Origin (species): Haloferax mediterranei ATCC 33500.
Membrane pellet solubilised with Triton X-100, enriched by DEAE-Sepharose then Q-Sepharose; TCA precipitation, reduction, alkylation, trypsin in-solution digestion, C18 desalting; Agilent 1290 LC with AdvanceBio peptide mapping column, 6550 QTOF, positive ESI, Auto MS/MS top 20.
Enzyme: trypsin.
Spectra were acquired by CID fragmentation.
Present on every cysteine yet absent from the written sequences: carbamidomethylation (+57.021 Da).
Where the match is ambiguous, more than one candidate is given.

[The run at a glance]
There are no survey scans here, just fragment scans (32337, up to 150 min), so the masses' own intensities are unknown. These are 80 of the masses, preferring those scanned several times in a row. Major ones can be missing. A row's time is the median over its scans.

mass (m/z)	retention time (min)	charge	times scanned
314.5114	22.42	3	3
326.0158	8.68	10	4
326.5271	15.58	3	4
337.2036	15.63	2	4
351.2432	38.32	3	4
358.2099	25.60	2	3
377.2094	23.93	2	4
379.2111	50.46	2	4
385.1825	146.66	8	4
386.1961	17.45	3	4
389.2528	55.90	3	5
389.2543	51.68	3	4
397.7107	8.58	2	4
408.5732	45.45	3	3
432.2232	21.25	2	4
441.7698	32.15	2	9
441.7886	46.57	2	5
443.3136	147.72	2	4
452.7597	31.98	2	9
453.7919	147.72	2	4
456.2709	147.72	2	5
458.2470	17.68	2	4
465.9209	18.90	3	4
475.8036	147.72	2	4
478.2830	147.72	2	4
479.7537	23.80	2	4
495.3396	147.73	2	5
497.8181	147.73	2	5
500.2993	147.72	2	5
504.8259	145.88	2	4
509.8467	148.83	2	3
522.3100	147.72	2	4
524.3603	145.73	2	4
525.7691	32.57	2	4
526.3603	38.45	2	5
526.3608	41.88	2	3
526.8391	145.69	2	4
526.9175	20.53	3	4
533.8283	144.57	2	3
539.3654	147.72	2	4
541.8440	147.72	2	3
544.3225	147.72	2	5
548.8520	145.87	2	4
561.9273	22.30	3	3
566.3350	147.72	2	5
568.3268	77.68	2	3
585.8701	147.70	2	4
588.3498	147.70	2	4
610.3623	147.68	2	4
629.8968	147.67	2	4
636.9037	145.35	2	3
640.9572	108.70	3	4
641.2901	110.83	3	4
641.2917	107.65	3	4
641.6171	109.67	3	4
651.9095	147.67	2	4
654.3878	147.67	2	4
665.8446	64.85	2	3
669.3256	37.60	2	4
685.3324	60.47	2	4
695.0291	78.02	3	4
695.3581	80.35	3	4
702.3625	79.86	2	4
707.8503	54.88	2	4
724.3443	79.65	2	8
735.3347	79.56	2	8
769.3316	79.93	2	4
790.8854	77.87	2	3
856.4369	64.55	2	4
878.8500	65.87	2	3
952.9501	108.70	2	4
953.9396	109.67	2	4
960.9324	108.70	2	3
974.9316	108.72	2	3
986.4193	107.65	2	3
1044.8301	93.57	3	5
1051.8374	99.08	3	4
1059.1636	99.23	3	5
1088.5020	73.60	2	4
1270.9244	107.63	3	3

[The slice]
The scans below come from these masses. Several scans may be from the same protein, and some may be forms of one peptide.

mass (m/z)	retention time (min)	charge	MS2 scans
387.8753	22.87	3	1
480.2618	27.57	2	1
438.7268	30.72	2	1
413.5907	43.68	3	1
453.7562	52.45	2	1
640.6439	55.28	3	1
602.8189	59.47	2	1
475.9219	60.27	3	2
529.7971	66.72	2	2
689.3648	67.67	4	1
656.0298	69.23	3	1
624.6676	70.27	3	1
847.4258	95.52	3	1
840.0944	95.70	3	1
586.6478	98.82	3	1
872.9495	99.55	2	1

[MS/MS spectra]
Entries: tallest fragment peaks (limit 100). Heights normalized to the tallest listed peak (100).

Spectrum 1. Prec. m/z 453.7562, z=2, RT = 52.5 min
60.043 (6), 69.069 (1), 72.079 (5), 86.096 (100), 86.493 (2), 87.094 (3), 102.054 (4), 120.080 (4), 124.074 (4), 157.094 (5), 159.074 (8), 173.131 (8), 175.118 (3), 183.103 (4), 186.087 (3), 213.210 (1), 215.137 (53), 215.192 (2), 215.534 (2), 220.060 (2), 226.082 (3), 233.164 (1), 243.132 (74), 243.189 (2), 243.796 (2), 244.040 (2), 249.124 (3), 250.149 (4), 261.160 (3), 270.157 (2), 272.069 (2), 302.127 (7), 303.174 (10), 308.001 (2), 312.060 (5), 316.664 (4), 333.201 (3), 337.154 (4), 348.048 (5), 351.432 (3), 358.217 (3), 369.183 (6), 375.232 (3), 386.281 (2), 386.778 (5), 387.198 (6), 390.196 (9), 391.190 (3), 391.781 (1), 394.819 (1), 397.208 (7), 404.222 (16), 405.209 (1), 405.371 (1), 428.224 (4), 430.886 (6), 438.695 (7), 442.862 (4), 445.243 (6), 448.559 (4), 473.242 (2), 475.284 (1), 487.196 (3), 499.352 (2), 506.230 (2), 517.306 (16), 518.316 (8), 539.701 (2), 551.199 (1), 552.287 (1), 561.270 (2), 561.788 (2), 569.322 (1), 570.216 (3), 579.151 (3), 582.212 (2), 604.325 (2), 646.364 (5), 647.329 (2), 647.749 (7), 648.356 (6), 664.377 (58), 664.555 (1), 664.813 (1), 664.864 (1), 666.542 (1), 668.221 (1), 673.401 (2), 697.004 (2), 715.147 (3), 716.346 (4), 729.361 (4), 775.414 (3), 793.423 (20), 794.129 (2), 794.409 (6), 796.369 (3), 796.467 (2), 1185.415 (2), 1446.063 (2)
Candidate peptides: {"IEFLTGAR": "99%"}
Protein: DNA-binding protein (HFX_2883, I3R8J3)
Fragment ions:
175.118  y1
303.174  y3
404.222  y4
517.306  y5
664.377  y6
793.423  y7
397.208  y7++
243.132  b2
390.196  b3
604.325  b5
387.198  y4-NH3
250.149  y5-H2O++
646.364  y6-H2O
775.414  y7-H2O
215.137  a2
445.243  precursor-NH3++
159.074  internal-TG
233.164  internal-FL-CO
261.160  internal-FL
86.096  imm(L/I)
102.054  imm(E)
120.080  imm(F)

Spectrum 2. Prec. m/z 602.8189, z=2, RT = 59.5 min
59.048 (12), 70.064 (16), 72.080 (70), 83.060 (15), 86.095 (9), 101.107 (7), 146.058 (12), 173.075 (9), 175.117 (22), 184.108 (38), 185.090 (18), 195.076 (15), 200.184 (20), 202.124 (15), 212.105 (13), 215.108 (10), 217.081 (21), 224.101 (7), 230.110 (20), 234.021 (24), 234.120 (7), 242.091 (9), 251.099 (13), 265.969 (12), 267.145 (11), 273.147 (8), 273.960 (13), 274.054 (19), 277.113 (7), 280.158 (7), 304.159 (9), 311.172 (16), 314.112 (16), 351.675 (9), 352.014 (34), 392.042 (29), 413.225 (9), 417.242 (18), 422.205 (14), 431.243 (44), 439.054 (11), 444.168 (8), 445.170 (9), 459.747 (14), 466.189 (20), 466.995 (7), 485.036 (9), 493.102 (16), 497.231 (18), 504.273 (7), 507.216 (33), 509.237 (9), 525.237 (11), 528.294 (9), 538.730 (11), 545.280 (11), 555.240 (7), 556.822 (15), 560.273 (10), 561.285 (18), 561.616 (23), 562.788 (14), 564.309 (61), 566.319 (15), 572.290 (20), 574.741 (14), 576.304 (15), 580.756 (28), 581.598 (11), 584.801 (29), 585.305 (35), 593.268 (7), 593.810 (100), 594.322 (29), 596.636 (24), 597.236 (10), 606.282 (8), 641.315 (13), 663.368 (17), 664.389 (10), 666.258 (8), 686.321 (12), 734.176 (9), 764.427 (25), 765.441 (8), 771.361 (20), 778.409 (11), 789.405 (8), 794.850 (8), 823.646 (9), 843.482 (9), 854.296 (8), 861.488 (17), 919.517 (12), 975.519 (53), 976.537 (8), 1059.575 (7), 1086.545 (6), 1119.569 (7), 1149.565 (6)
Candidate peptides: {"QTGGPTVFELR": "98%"}
Protein: DNA-binding protein (HFX_2883, I3R8J3)
Fragment ions:
175.117  y1
417.242  y3
564.309  y4
663.368  y5
764.427  y6
861.488  y7
431.243  y7++
459.747  y8++
975.519  y9
230.110  b2
641.315  b7
843.482  y7-H2O
212.105  b2-H2O
525.237  b6-NH3
771.361  b8-NH3
593.810  precursor-H2O++
70.064  imm(P)
72.080  imm(V)
86.095  imm(L/I)

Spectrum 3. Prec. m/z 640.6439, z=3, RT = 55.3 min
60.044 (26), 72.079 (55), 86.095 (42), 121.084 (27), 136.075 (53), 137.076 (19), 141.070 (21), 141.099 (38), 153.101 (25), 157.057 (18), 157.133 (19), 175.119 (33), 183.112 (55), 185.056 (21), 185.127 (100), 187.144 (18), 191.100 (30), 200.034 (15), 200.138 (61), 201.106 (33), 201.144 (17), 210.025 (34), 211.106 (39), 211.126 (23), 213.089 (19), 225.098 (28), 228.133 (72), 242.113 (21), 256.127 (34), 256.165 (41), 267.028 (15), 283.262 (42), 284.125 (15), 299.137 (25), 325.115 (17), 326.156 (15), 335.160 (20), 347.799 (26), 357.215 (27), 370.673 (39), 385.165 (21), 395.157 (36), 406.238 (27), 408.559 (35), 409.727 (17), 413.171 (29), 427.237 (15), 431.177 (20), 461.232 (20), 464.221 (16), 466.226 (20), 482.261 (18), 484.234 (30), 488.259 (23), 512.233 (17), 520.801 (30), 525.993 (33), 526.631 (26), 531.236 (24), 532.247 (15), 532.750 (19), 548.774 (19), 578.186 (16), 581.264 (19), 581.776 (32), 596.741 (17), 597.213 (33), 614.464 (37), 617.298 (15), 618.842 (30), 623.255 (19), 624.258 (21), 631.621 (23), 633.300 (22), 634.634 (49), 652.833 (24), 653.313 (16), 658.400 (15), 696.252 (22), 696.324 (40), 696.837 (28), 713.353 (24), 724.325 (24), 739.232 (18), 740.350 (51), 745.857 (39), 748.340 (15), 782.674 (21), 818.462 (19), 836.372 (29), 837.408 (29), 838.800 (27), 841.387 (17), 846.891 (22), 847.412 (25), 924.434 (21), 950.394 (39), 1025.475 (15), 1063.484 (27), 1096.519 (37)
Candidate peptides: {"QVDSVSAAVLDSDAYSHR": "99%"}
Protein: DNA-binding protein (HFX_2883, I3R8J3)
Fragment ions:
175.119  y1
633.300  y5
748.340  y6
950.394  y8
1063.484  y9
532.247  y9++
581.776  y10++
617.298  y11++
696.324  y13++
745.857  y14++
846.891  y16++
228.133  b2
191.100  y3-H2O++
211.106  b2-NH3
413.171  b4-NH3
512.233  b5-NH3
740.350  b8-H2O
200.138  a2
634.634  precursor-H2O+++
431.177  internal-LDSD
60.044  imm(S)
72.079  imm(V)
86.095  imm(L/I)
136.075  imm(Y)
532.750  y9++ M+1

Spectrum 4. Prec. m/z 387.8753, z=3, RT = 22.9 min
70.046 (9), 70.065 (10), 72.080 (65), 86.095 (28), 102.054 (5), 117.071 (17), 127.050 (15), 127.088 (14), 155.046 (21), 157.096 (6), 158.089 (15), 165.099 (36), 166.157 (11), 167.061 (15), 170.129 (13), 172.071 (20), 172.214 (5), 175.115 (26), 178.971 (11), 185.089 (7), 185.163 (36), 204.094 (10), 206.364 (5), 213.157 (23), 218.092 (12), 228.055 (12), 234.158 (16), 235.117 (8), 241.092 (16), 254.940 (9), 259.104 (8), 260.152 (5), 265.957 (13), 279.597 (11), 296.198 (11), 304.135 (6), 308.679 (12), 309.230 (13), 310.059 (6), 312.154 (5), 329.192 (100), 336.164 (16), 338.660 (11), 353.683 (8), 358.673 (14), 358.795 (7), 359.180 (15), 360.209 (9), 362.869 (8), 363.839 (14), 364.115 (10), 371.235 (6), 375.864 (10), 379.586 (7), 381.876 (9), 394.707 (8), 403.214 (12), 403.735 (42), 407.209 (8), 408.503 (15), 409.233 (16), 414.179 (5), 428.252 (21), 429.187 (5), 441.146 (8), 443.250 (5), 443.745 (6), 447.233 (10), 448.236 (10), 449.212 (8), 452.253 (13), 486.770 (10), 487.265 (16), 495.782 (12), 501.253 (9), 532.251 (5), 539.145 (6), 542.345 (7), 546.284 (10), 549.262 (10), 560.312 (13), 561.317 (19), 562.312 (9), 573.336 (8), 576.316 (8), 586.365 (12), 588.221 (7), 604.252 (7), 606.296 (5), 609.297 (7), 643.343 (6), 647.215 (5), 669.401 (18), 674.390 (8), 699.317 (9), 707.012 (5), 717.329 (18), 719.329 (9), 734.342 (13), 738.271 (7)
Candidate peptides: {"GNSPHQLVPGR": "99%"}
Protein: DNA-binding protein (HFX_2883, I3R8J3)
Fragment ions:
329.192  y3
165.099  y3++
669.401  y6
403.735  y7++
452.253  y8++
495.782  y9++
172.071  b2
259.104  b3
443.745  y8-NH3++
486.770  y9-H2O++
487.265  y9-NH3++
155.046  b2-NH3
241.092  b3-H2O
604.252  b6-NH3
717.329  b7-NH3
358.673  b7-H2O++
381.876  precursor-H2O+++
70.065  imm(P)
72.080  imm(V)
86.095  imm(L/I)

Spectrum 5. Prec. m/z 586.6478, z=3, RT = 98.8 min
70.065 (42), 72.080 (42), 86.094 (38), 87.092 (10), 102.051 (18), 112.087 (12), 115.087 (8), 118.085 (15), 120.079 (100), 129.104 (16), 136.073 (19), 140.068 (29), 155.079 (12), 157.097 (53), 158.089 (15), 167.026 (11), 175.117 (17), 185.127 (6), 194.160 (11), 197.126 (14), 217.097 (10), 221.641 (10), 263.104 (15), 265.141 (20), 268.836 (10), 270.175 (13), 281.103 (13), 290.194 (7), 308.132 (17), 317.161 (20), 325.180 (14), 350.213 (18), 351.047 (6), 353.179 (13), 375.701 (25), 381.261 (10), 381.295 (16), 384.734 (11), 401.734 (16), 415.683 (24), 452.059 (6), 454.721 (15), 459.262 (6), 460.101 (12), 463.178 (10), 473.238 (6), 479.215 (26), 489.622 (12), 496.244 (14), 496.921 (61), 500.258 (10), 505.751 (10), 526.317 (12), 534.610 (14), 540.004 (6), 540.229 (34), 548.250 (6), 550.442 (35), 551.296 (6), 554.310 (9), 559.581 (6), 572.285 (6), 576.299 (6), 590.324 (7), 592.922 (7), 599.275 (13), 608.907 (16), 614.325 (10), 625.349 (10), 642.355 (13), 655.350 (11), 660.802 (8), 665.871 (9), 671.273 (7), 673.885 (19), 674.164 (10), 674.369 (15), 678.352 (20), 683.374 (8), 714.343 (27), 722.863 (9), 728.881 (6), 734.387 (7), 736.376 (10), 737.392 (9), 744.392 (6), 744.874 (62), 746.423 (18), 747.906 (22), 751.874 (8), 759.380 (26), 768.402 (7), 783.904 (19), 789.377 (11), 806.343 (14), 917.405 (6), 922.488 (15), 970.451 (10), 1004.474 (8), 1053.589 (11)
Candidate peptides: {"FDFPPTGLLVDELHR with an M+2 precursor": "30%"}
Protein: DNA-binding protein (HFX_2883, I3R8J3), if the peptide is right
Fragment ions:
175.117  y1
554.310  y4
768.402  y6
625.349  y11++
673.885  y12++
263.104  b2
375.701  y6-H2O++
70.065  imm(P)
72.080  imm(V)
86.094  imm(L/I)
112.087  imm(R-NH3)
120.079  imm(F)

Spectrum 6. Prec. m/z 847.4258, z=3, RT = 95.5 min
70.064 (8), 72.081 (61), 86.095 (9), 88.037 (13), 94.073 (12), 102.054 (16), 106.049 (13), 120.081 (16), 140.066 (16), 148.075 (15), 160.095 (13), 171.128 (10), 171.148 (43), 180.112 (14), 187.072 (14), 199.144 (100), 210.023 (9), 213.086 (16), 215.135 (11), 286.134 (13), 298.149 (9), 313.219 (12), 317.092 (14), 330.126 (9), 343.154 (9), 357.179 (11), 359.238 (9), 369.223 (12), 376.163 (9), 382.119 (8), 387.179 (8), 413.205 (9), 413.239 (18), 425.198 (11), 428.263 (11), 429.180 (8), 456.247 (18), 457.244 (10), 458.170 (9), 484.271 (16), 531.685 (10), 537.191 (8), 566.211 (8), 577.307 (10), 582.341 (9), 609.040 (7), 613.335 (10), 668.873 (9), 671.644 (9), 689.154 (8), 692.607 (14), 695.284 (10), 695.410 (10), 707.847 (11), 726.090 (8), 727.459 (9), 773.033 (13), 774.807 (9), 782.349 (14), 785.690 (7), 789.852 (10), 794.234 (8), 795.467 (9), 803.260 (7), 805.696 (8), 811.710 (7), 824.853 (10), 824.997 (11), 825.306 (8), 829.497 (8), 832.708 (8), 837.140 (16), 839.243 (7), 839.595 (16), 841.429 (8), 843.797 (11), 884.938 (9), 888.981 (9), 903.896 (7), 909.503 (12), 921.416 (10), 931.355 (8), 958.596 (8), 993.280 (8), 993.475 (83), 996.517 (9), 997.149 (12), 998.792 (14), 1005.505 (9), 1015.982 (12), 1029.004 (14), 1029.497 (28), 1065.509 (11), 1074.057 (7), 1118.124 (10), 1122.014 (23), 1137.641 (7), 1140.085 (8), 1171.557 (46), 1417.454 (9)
Candidate peptides: {"VVVDAAPADDEVAEEVDVLVNPPR and a sodium ion in place of a proton (+21.982 Da), position not fixed by the fragments": "40%"}
Protein: DNA-binding protein (HFX_2883, I3R8J3), if the peptide is right
Fragment ions:
369.223  y3
582.341  y5
695.410  y6
909.503  y8
1137.641  y10
993.475  y18++
1029.004  y19++
1122.014  y21++
1171.557  y22++
199.144  b2
413.239  b4
484.271  b5
171.148  a2
841.429  precursor-H2O+++
357.179  internal-VDAA
70.064  imm(P)
72.081  imm(V)
86.095  imm(L/I)
102.054  imm(E)
1029.497  y19++ M+1

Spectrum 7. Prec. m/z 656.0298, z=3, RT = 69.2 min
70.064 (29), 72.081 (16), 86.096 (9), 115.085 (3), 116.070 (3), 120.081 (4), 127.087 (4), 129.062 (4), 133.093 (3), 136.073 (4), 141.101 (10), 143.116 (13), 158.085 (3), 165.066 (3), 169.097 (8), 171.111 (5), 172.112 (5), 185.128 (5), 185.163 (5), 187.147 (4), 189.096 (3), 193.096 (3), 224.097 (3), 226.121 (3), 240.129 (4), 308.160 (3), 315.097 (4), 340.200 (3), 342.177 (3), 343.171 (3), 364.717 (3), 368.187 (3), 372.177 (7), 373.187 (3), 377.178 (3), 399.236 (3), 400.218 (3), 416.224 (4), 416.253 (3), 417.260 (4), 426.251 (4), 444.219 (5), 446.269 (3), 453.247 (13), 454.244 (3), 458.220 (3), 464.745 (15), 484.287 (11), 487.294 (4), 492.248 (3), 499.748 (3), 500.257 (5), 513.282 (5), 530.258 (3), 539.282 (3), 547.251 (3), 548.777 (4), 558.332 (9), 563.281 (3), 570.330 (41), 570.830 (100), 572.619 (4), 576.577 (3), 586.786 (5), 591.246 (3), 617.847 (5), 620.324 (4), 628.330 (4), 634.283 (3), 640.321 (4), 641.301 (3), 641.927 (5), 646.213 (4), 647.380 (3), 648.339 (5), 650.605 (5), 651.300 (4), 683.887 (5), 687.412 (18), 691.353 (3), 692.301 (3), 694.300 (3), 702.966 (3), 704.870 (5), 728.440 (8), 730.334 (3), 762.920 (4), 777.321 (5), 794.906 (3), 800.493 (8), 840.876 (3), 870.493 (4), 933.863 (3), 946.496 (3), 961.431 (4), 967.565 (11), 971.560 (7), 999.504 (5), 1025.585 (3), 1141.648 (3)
Candidate peptides: {"AVVESAAEK(carb)APAAGLAAAGIR": "35%", "(carb)-AVVESAAEKAPAAGLAAAGIR": "5%"}
The site of the modification is ambiguous.
Protein: DNA-binding protein (HFX_2883, I3R8J3), if the peptide is right
Fragment ions for the first candidate:
416.253  y4
487.294  y5
558.332  y6
728.440  y8
364.717  y8++
967.565  y11
484.287  y11++
171.111  b2
628.330  b7
464.745  b9++
999.504  b10
500.257  b10++
548.777  b11++
648.339  b14++
704.870  b15++
399.236  y4-NH3
539.282  b6-H2O
143.116  a2
70.064  imm(P)
72.081  imm(V)
86.096  imm(L/I)

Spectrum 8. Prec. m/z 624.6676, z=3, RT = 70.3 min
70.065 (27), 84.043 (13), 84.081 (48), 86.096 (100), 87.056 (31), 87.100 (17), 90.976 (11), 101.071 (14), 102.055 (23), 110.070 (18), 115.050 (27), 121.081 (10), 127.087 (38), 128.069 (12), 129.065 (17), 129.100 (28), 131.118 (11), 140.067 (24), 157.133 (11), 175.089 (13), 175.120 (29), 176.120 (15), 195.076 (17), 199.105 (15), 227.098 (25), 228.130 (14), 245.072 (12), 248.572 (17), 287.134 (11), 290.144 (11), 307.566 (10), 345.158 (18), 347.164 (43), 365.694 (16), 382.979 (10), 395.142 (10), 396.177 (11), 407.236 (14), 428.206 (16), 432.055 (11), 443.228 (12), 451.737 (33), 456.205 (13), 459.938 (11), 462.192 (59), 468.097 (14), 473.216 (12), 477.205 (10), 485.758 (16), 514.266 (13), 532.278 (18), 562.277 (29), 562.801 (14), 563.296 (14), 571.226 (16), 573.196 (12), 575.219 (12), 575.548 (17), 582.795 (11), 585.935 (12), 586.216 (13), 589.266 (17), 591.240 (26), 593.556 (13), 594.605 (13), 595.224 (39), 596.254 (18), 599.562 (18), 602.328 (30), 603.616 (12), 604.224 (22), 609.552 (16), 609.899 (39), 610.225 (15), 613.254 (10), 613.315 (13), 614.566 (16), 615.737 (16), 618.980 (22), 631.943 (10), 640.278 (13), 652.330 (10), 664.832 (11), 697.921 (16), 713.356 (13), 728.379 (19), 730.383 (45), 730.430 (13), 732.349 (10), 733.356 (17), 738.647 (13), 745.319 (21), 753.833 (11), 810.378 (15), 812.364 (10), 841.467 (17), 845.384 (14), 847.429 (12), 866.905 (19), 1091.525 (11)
Candidate peptides: {"IKLEDEIETAQANLER": "90%"}
Protein: DNA-binding protein (HFX_2883, I3R8J3)
Fragment ions:
175.120  y1
602.328  y5
730.383  y6
365.694  y6++
451.737  y8++
728.379  b6
841.467  b7
485.758  b8++
287.134  y2-NH3
514.266  y4-NH3
713.356  y6-NH3
443.228  y8-NH3++
562.801  b10-H2O++
563.296  b10-NH3++
618.980  precursor-NH3+++
84.043  imm(E-H2O)
84.081  imm(K-NH3)
86.096  imm(L/I)
87.056  imm(N)
101.071  imm(Q)
102.055  imm(E)
87.100  imm(L/I) M+1

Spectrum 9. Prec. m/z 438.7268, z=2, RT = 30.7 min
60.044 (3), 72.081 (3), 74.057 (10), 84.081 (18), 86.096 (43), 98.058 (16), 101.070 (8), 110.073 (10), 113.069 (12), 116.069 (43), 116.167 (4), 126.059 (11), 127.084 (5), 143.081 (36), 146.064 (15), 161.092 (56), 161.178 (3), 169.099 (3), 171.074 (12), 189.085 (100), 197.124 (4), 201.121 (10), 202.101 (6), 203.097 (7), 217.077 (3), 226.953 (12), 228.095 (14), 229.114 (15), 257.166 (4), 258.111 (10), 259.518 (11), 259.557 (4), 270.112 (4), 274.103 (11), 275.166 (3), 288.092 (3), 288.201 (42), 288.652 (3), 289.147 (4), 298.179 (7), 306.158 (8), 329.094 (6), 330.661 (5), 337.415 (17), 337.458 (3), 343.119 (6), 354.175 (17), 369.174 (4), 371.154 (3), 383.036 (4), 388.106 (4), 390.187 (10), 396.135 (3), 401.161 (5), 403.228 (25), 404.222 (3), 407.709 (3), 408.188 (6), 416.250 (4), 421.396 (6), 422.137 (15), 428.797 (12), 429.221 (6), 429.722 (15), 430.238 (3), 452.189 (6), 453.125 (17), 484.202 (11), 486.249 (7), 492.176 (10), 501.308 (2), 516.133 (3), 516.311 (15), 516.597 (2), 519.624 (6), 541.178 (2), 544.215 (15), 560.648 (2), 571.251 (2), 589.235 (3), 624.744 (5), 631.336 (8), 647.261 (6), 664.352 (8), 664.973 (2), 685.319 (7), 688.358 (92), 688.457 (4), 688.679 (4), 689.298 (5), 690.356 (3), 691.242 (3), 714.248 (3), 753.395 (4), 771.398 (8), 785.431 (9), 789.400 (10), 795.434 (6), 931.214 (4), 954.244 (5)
Candidate peptides: {"STGDLDLR": "99%"}
Protein: DNA-binding protein (HFX_2883, I3R8J3)
Fragment ions:
288.201  y2
403.228  y3
516.311  y4
631.336  y5
688.358  y6
789.400  y7
189.085  b2
589.235  b6
771.398  y7-H2O
171.074  b2-H2O
228.095  b3-H2O
343.119  b4-H2O
60.044  a1
161.092  a2
429.722  precursor-H2O++
201.121  internal-DL-CO
229.114  internal-DL
274.103  internal-TGD
401.161  internal-GDLD
86.096  imm(L/I)

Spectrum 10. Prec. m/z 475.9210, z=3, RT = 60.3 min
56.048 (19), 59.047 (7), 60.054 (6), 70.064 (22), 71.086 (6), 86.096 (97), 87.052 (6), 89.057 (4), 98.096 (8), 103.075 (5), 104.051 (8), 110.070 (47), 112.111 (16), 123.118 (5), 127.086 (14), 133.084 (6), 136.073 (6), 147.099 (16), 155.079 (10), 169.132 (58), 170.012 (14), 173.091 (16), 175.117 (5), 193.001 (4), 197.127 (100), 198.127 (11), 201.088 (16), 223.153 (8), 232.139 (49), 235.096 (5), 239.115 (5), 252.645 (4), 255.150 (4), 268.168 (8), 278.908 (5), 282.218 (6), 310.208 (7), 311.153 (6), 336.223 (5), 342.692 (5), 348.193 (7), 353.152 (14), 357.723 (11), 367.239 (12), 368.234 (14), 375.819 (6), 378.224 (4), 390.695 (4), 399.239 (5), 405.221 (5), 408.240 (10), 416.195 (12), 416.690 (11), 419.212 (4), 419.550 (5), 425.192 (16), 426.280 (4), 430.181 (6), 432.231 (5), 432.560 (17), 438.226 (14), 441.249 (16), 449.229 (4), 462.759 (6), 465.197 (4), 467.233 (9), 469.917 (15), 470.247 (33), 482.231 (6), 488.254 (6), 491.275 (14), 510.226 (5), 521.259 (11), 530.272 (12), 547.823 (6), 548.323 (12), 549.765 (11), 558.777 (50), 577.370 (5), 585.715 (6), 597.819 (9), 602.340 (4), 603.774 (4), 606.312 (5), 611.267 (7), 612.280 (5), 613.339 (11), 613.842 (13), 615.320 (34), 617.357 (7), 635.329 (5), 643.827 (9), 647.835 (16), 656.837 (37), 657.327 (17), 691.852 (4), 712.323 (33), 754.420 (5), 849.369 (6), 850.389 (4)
Candidate peptides: {"AEMLGGIHEVTLR": "70%"}
Protein: DUF8001 domain-containing protein (HFX_2963, I3R8R7), if the peptide is right
Fragment ions:
175.117  y1
617.357  y5
754.420  y6
462.759  y8++
491.275  y9++
547.823  y10++
613.339  y11++
201.088  b2
173.091  a2
469.917  precursor-H2O+++
470.247  precursor-NH3+++
86.096  imm(L/I)
104.051  imm(M)
110.070  imm(H)
613.842  y11++ M+1

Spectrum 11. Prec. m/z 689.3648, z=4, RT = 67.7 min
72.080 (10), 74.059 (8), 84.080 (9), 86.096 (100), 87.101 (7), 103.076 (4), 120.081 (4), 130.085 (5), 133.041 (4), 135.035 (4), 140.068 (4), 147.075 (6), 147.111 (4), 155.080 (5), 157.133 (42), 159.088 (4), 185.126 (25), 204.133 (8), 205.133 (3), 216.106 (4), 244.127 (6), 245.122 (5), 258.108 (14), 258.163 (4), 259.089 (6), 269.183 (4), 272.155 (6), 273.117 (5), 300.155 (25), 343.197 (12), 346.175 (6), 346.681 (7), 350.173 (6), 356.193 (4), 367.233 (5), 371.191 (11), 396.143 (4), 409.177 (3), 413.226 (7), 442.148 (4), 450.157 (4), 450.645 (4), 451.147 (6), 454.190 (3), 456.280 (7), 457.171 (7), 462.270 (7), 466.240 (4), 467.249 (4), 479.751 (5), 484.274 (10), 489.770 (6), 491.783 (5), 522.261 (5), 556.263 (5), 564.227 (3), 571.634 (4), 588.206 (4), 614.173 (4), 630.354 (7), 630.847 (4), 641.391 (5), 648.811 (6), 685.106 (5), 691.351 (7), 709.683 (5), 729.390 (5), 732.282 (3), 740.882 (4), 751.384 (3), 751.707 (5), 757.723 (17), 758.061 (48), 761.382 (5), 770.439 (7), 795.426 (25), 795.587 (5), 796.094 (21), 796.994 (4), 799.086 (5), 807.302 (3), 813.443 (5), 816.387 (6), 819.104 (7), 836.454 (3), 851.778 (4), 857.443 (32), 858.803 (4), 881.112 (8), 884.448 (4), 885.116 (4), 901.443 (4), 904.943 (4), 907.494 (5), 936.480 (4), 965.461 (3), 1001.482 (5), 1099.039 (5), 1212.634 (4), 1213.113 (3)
Candidate peptides: {"LADALSDEARPDAVAPLAAHEPVAAVGK": "90%"}
Protein: DNA-binding protein (HFX_2883, I3R8J3)
Fragment ions:
147.111  y1
74.059  y1++
204.133  y2
641.391  y7
770.439  y8
907.494  y9
489.770  y10++
630.354  y13++
571.634  y18+++
757.723  y23+++
795.426  y24+++
819.104  y25+++
857.443  y26+++
881.112  y27+++
185.126  b2
300.155  b3
371.191  b4
484.274  b5
130.085  y1-NH3
157.133  a2
272.155  a3
343.197  a4
456.280  a5
685.106  precursor-NH3++++
258.108  internal-ADA
72.080  imm(V)
84.080  imm(K-NH3)
86.096  imm(L/I)

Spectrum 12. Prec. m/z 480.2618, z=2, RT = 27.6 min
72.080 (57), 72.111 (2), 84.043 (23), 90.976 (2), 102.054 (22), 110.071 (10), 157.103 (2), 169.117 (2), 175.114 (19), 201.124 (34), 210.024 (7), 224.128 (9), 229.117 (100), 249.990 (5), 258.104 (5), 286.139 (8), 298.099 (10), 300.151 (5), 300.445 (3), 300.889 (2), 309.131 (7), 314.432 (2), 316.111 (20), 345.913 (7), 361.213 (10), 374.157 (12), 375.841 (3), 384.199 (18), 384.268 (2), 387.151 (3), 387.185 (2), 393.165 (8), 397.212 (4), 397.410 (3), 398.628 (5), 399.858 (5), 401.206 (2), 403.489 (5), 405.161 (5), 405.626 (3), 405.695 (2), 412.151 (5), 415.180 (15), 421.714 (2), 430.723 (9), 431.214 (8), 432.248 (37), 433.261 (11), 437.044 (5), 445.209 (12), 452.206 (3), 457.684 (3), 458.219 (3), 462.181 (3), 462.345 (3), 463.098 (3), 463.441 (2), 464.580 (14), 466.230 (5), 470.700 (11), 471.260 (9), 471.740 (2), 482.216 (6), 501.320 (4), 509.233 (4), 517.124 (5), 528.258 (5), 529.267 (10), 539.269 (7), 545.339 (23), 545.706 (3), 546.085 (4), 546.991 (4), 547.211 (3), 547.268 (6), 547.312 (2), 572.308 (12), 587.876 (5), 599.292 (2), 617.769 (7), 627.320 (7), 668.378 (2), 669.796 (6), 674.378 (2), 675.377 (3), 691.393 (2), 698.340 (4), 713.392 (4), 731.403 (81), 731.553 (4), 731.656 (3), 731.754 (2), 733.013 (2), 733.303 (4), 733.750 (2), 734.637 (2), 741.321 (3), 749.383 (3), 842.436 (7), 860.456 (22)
Candidate peptides: {"VEGEIASVR": "99%"}
Protein: DNA-binding protein (HFX_2883, I3R8J3)
Fragment ions:
175.114  y1
361.213  y3
432.248  y4
545.339  y5
674.378  y6
731.403  y7
860.456  y8
430.723  y8++
229.117  b2
286.139  b3
415.180  b4
528.258  b5
599.292  b6
713.392  y7-H2O
842.436  y8-H2O
421.714  y8-H2O++
201.124  a2
387.185  a4
471.260  precursor-H2O++
471.740  precursor-NH3++
298.099  internal-EGE-H2O
300.151  internal-GEI
316.111  internal-EGE
72.080  imm(V)
84.043  imm(E-H2O)
102.054  imm(E)

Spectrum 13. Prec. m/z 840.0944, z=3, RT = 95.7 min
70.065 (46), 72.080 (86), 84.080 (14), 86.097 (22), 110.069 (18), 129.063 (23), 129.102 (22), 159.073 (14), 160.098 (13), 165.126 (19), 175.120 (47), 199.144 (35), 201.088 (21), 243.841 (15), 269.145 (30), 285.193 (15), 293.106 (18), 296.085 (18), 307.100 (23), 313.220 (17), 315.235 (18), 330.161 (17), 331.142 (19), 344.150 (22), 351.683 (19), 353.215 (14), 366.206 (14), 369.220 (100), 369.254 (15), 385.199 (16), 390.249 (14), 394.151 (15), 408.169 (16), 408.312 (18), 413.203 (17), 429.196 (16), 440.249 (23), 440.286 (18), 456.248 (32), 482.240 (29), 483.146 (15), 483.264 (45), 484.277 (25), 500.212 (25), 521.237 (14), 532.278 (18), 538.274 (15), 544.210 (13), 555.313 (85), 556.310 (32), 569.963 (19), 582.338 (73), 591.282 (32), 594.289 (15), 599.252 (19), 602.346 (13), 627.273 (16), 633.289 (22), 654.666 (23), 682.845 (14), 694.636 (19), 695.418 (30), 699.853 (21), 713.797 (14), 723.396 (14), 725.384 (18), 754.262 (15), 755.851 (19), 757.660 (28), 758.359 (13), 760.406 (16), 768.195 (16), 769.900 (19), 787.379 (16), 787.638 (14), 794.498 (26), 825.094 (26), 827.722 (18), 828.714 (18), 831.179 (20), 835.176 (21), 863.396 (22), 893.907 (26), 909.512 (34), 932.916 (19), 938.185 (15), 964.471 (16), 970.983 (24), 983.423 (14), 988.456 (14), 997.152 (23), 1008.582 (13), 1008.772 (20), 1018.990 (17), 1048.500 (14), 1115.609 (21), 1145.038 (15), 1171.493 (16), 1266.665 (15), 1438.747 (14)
Candidate peptides: {"VVVDAAPADDEVAEEVDVLVNPPR": "99%"}
Protein: DNA-binding protein (HFX_2883, I3R8J3)
Fragment ions:
175.120  y1
369.220  y3
483.264  y4
582.338  y5
695.418  y6
909.512  y8
1008.582  y9
1266.665  y11
199.144  b2
484.277  b5
555.313  b6
723.396  b8
429.196  internal-EVAE
70.065  imm(P)
72.080  imm(V)
86.097  imm(L/I)

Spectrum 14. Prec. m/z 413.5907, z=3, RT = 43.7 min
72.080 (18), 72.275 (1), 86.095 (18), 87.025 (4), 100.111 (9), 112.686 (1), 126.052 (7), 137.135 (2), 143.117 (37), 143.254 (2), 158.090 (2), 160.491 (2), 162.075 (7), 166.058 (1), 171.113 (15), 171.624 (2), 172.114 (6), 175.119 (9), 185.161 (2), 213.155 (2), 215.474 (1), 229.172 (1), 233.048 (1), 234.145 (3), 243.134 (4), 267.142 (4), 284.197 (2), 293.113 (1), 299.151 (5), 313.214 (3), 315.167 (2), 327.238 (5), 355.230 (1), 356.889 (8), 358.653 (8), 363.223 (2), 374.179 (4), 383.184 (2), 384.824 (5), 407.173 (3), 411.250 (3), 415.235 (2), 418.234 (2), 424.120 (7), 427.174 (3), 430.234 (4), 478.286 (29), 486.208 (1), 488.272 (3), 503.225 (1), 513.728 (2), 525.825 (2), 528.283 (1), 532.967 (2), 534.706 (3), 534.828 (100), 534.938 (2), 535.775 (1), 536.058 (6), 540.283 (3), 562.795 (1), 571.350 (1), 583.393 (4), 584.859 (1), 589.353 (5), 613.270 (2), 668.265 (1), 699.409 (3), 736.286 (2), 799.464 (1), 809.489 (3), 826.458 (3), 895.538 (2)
Candidate peptides: {"AVLESRPIVVR": "90%"}
Protein: DNA-binding protein (HFX_2883, I3R8J3)
Fragment ions:
175.119  y1
583.393  y5
478.286  y8++
534.828  y9++
356.889  y9+++
171.113  b2
284.197  b3
525.825  y9-H2O++
143.117  a2
243.134  internal-LE
72.080  imm(V)
86.095  imm(L/I)

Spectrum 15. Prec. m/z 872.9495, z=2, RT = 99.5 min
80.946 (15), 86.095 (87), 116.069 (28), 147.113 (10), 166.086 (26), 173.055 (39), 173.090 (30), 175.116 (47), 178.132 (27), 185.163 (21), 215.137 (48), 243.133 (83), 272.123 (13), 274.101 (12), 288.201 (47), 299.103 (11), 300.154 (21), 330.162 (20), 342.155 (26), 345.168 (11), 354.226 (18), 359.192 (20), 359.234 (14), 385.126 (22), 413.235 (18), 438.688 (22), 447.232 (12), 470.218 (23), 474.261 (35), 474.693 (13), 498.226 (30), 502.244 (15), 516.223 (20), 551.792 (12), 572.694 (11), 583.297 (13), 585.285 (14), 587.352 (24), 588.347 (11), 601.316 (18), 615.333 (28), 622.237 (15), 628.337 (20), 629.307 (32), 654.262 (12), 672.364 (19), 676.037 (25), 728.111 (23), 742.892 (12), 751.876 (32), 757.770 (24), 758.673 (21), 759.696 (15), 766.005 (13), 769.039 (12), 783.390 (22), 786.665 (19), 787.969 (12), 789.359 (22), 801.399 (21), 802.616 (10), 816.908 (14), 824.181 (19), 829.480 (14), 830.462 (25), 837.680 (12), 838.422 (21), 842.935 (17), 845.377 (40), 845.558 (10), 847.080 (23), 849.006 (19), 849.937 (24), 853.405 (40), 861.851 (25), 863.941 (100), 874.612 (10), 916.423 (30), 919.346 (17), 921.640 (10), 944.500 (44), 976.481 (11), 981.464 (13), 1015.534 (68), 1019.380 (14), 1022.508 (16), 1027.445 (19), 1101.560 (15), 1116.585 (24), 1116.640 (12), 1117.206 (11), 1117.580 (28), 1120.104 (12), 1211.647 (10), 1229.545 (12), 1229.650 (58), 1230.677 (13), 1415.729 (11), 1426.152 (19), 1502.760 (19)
Candidate peptides: {"IESGELTADEILDALR": "99%"}
Protein: DUF8001 domain-containing protein (HFX_2963, I3R8R7)
Fragment ions:
175.116  y1
288.201  y2
359.234  y3
474.261  y4
587.352  y5
829.480  y7
944.500  y8
1015.534  y9
1116.585  y10
1229.650  y11
615.333  y11++
1415.729  y13
1502.760  y14
751.876  y14++
243.133  b2
330.162  b3
516.223  b5
629.307  b6
801.399  b8
916.423  b9
1211.647  y11-H2O
742.892  y14-H2O++
498.226  b5-H2O
783.390  b8-H2O
1027.445  b10-H2O
215.137  a2
601.316  a6
863.941  precursor-H2O++
173.090  internal-TA
274.101  internal-ESG
300.154  internal-GEL
413.235  internal-ILDA
86.095  imm(L/I)
1117.580  y10 M+1

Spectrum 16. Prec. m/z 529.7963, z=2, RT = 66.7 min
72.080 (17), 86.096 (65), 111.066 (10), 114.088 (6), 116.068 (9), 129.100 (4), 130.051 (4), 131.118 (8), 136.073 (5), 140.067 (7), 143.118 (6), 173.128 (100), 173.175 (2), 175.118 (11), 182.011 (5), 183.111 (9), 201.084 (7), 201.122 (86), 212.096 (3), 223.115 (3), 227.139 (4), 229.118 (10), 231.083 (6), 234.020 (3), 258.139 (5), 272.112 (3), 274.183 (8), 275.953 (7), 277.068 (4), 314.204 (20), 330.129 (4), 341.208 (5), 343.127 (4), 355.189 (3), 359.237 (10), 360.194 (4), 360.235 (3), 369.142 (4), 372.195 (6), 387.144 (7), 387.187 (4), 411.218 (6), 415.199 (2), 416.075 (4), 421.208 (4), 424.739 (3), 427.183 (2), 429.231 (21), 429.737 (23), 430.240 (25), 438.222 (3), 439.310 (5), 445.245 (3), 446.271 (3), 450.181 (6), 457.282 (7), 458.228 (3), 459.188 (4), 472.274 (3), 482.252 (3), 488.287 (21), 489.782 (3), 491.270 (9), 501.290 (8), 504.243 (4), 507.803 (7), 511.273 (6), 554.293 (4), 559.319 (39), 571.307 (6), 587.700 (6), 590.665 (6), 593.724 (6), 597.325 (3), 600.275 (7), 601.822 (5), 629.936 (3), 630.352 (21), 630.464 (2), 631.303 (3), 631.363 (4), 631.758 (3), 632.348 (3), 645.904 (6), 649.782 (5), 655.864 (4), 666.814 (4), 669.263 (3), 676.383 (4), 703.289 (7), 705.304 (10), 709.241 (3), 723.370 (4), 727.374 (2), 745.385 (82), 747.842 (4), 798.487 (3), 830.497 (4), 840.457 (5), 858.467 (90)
Candidate peptides: {"SLLDAAEAIR": "99%"}
Protein: DNA-binding protein (HFX_2883, I3R8J3)
Fragment ions:
175.118  y1
359.237  y3
488.287  y4
559.319  y5
630.352  y6
745.385  y7
858.467  y8
429.737  y8++
201.122  b2
314.204  b3
429.231  b4
571.307  b6
727.374  y7-H2O
840.457  y8-H2O
183.111  b2-H2O
411.218  b4-H2O
482.252  b5-H2O
173.128  a2
201.084  internal-AE
229.118  internal-LD
86.096  imm(L/I)
430.240  y8++ M+1

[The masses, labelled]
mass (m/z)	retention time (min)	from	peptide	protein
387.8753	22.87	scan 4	GNSPHQLVPGR	DNA-binding protein (I3R8J3)
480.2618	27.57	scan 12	VEGEIASVR	DNA-binding protein (I3R8J3)
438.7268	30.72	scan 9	STGDLDLR	DNA-binding protein (I3R8J3)
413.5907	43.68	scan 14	AVLESRPIVVR	DNA-binding protein (I3R8J3)
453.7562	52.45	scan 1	IEFLTGAR	DNA-binding protein (I3R8J3)
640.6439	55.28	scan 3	QVDSVSAAVLDSDAYSHR	DNA-binding protein (I3R8J3)
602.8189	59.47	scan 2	QTGGPTVFELR	DNA-binding protein (I3R8J3)
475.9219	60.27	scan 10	AEMLGGIHEVTLR (uncertain)	DUF8001 domain-containing protein (I3R8R7), if the peptide is right
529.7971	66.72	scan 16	SLLDAAEAIR	DNA-binding protein (I3R8J3)
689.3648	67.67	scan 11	LADALSDEARPDAVAPLAAHEPVAAVGK	DNA-binding protein (I3R8J3)
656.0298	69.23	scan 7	AVVESAAEK(carb)APAAGLAAAGIR (only a guess)	DNA-binding protein (I3R8J3), if the peptide is right
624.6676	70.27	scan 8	IKLEDEIETAQANLER	DNA-binding protein (I3R8J3)
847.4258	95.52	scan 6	VVVDAAPADDEVAEEVDVLVNPPR with a sodium ion in place of a proton (+21.982 Da); the site is not settled (only a guess)	DNA-binding protein (I3R8J3), if the peptide is right
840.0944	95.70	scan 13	VVVDAAPADDEVAEEVDVLVNPPR	DNA-binding protein (I3R8J3)
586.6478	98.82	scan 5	FDFPPTGLLVDELHR with an M+2 precursor (only a guess)	DNA-binding protein (I3R8J3), if the peptide is right
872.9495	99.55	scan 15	IESGELTADEILDALR	DUF8001 domain-containing protein (I3R8R7)

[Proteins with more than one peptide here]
- Scans 1, 2, 3, 4, 8, 9, 11, 12, 13, 14 and 16: 11 peptides of DNA-binding protein (HFX_2883, I3R8J3). These scans cover residues 16-26, 242-261, 324-361, 363-373, 471-494, 597-612, 614-631, 668-675 and 700-707 of its 722 residues. Scans 5, 6 and 7 may belong here too.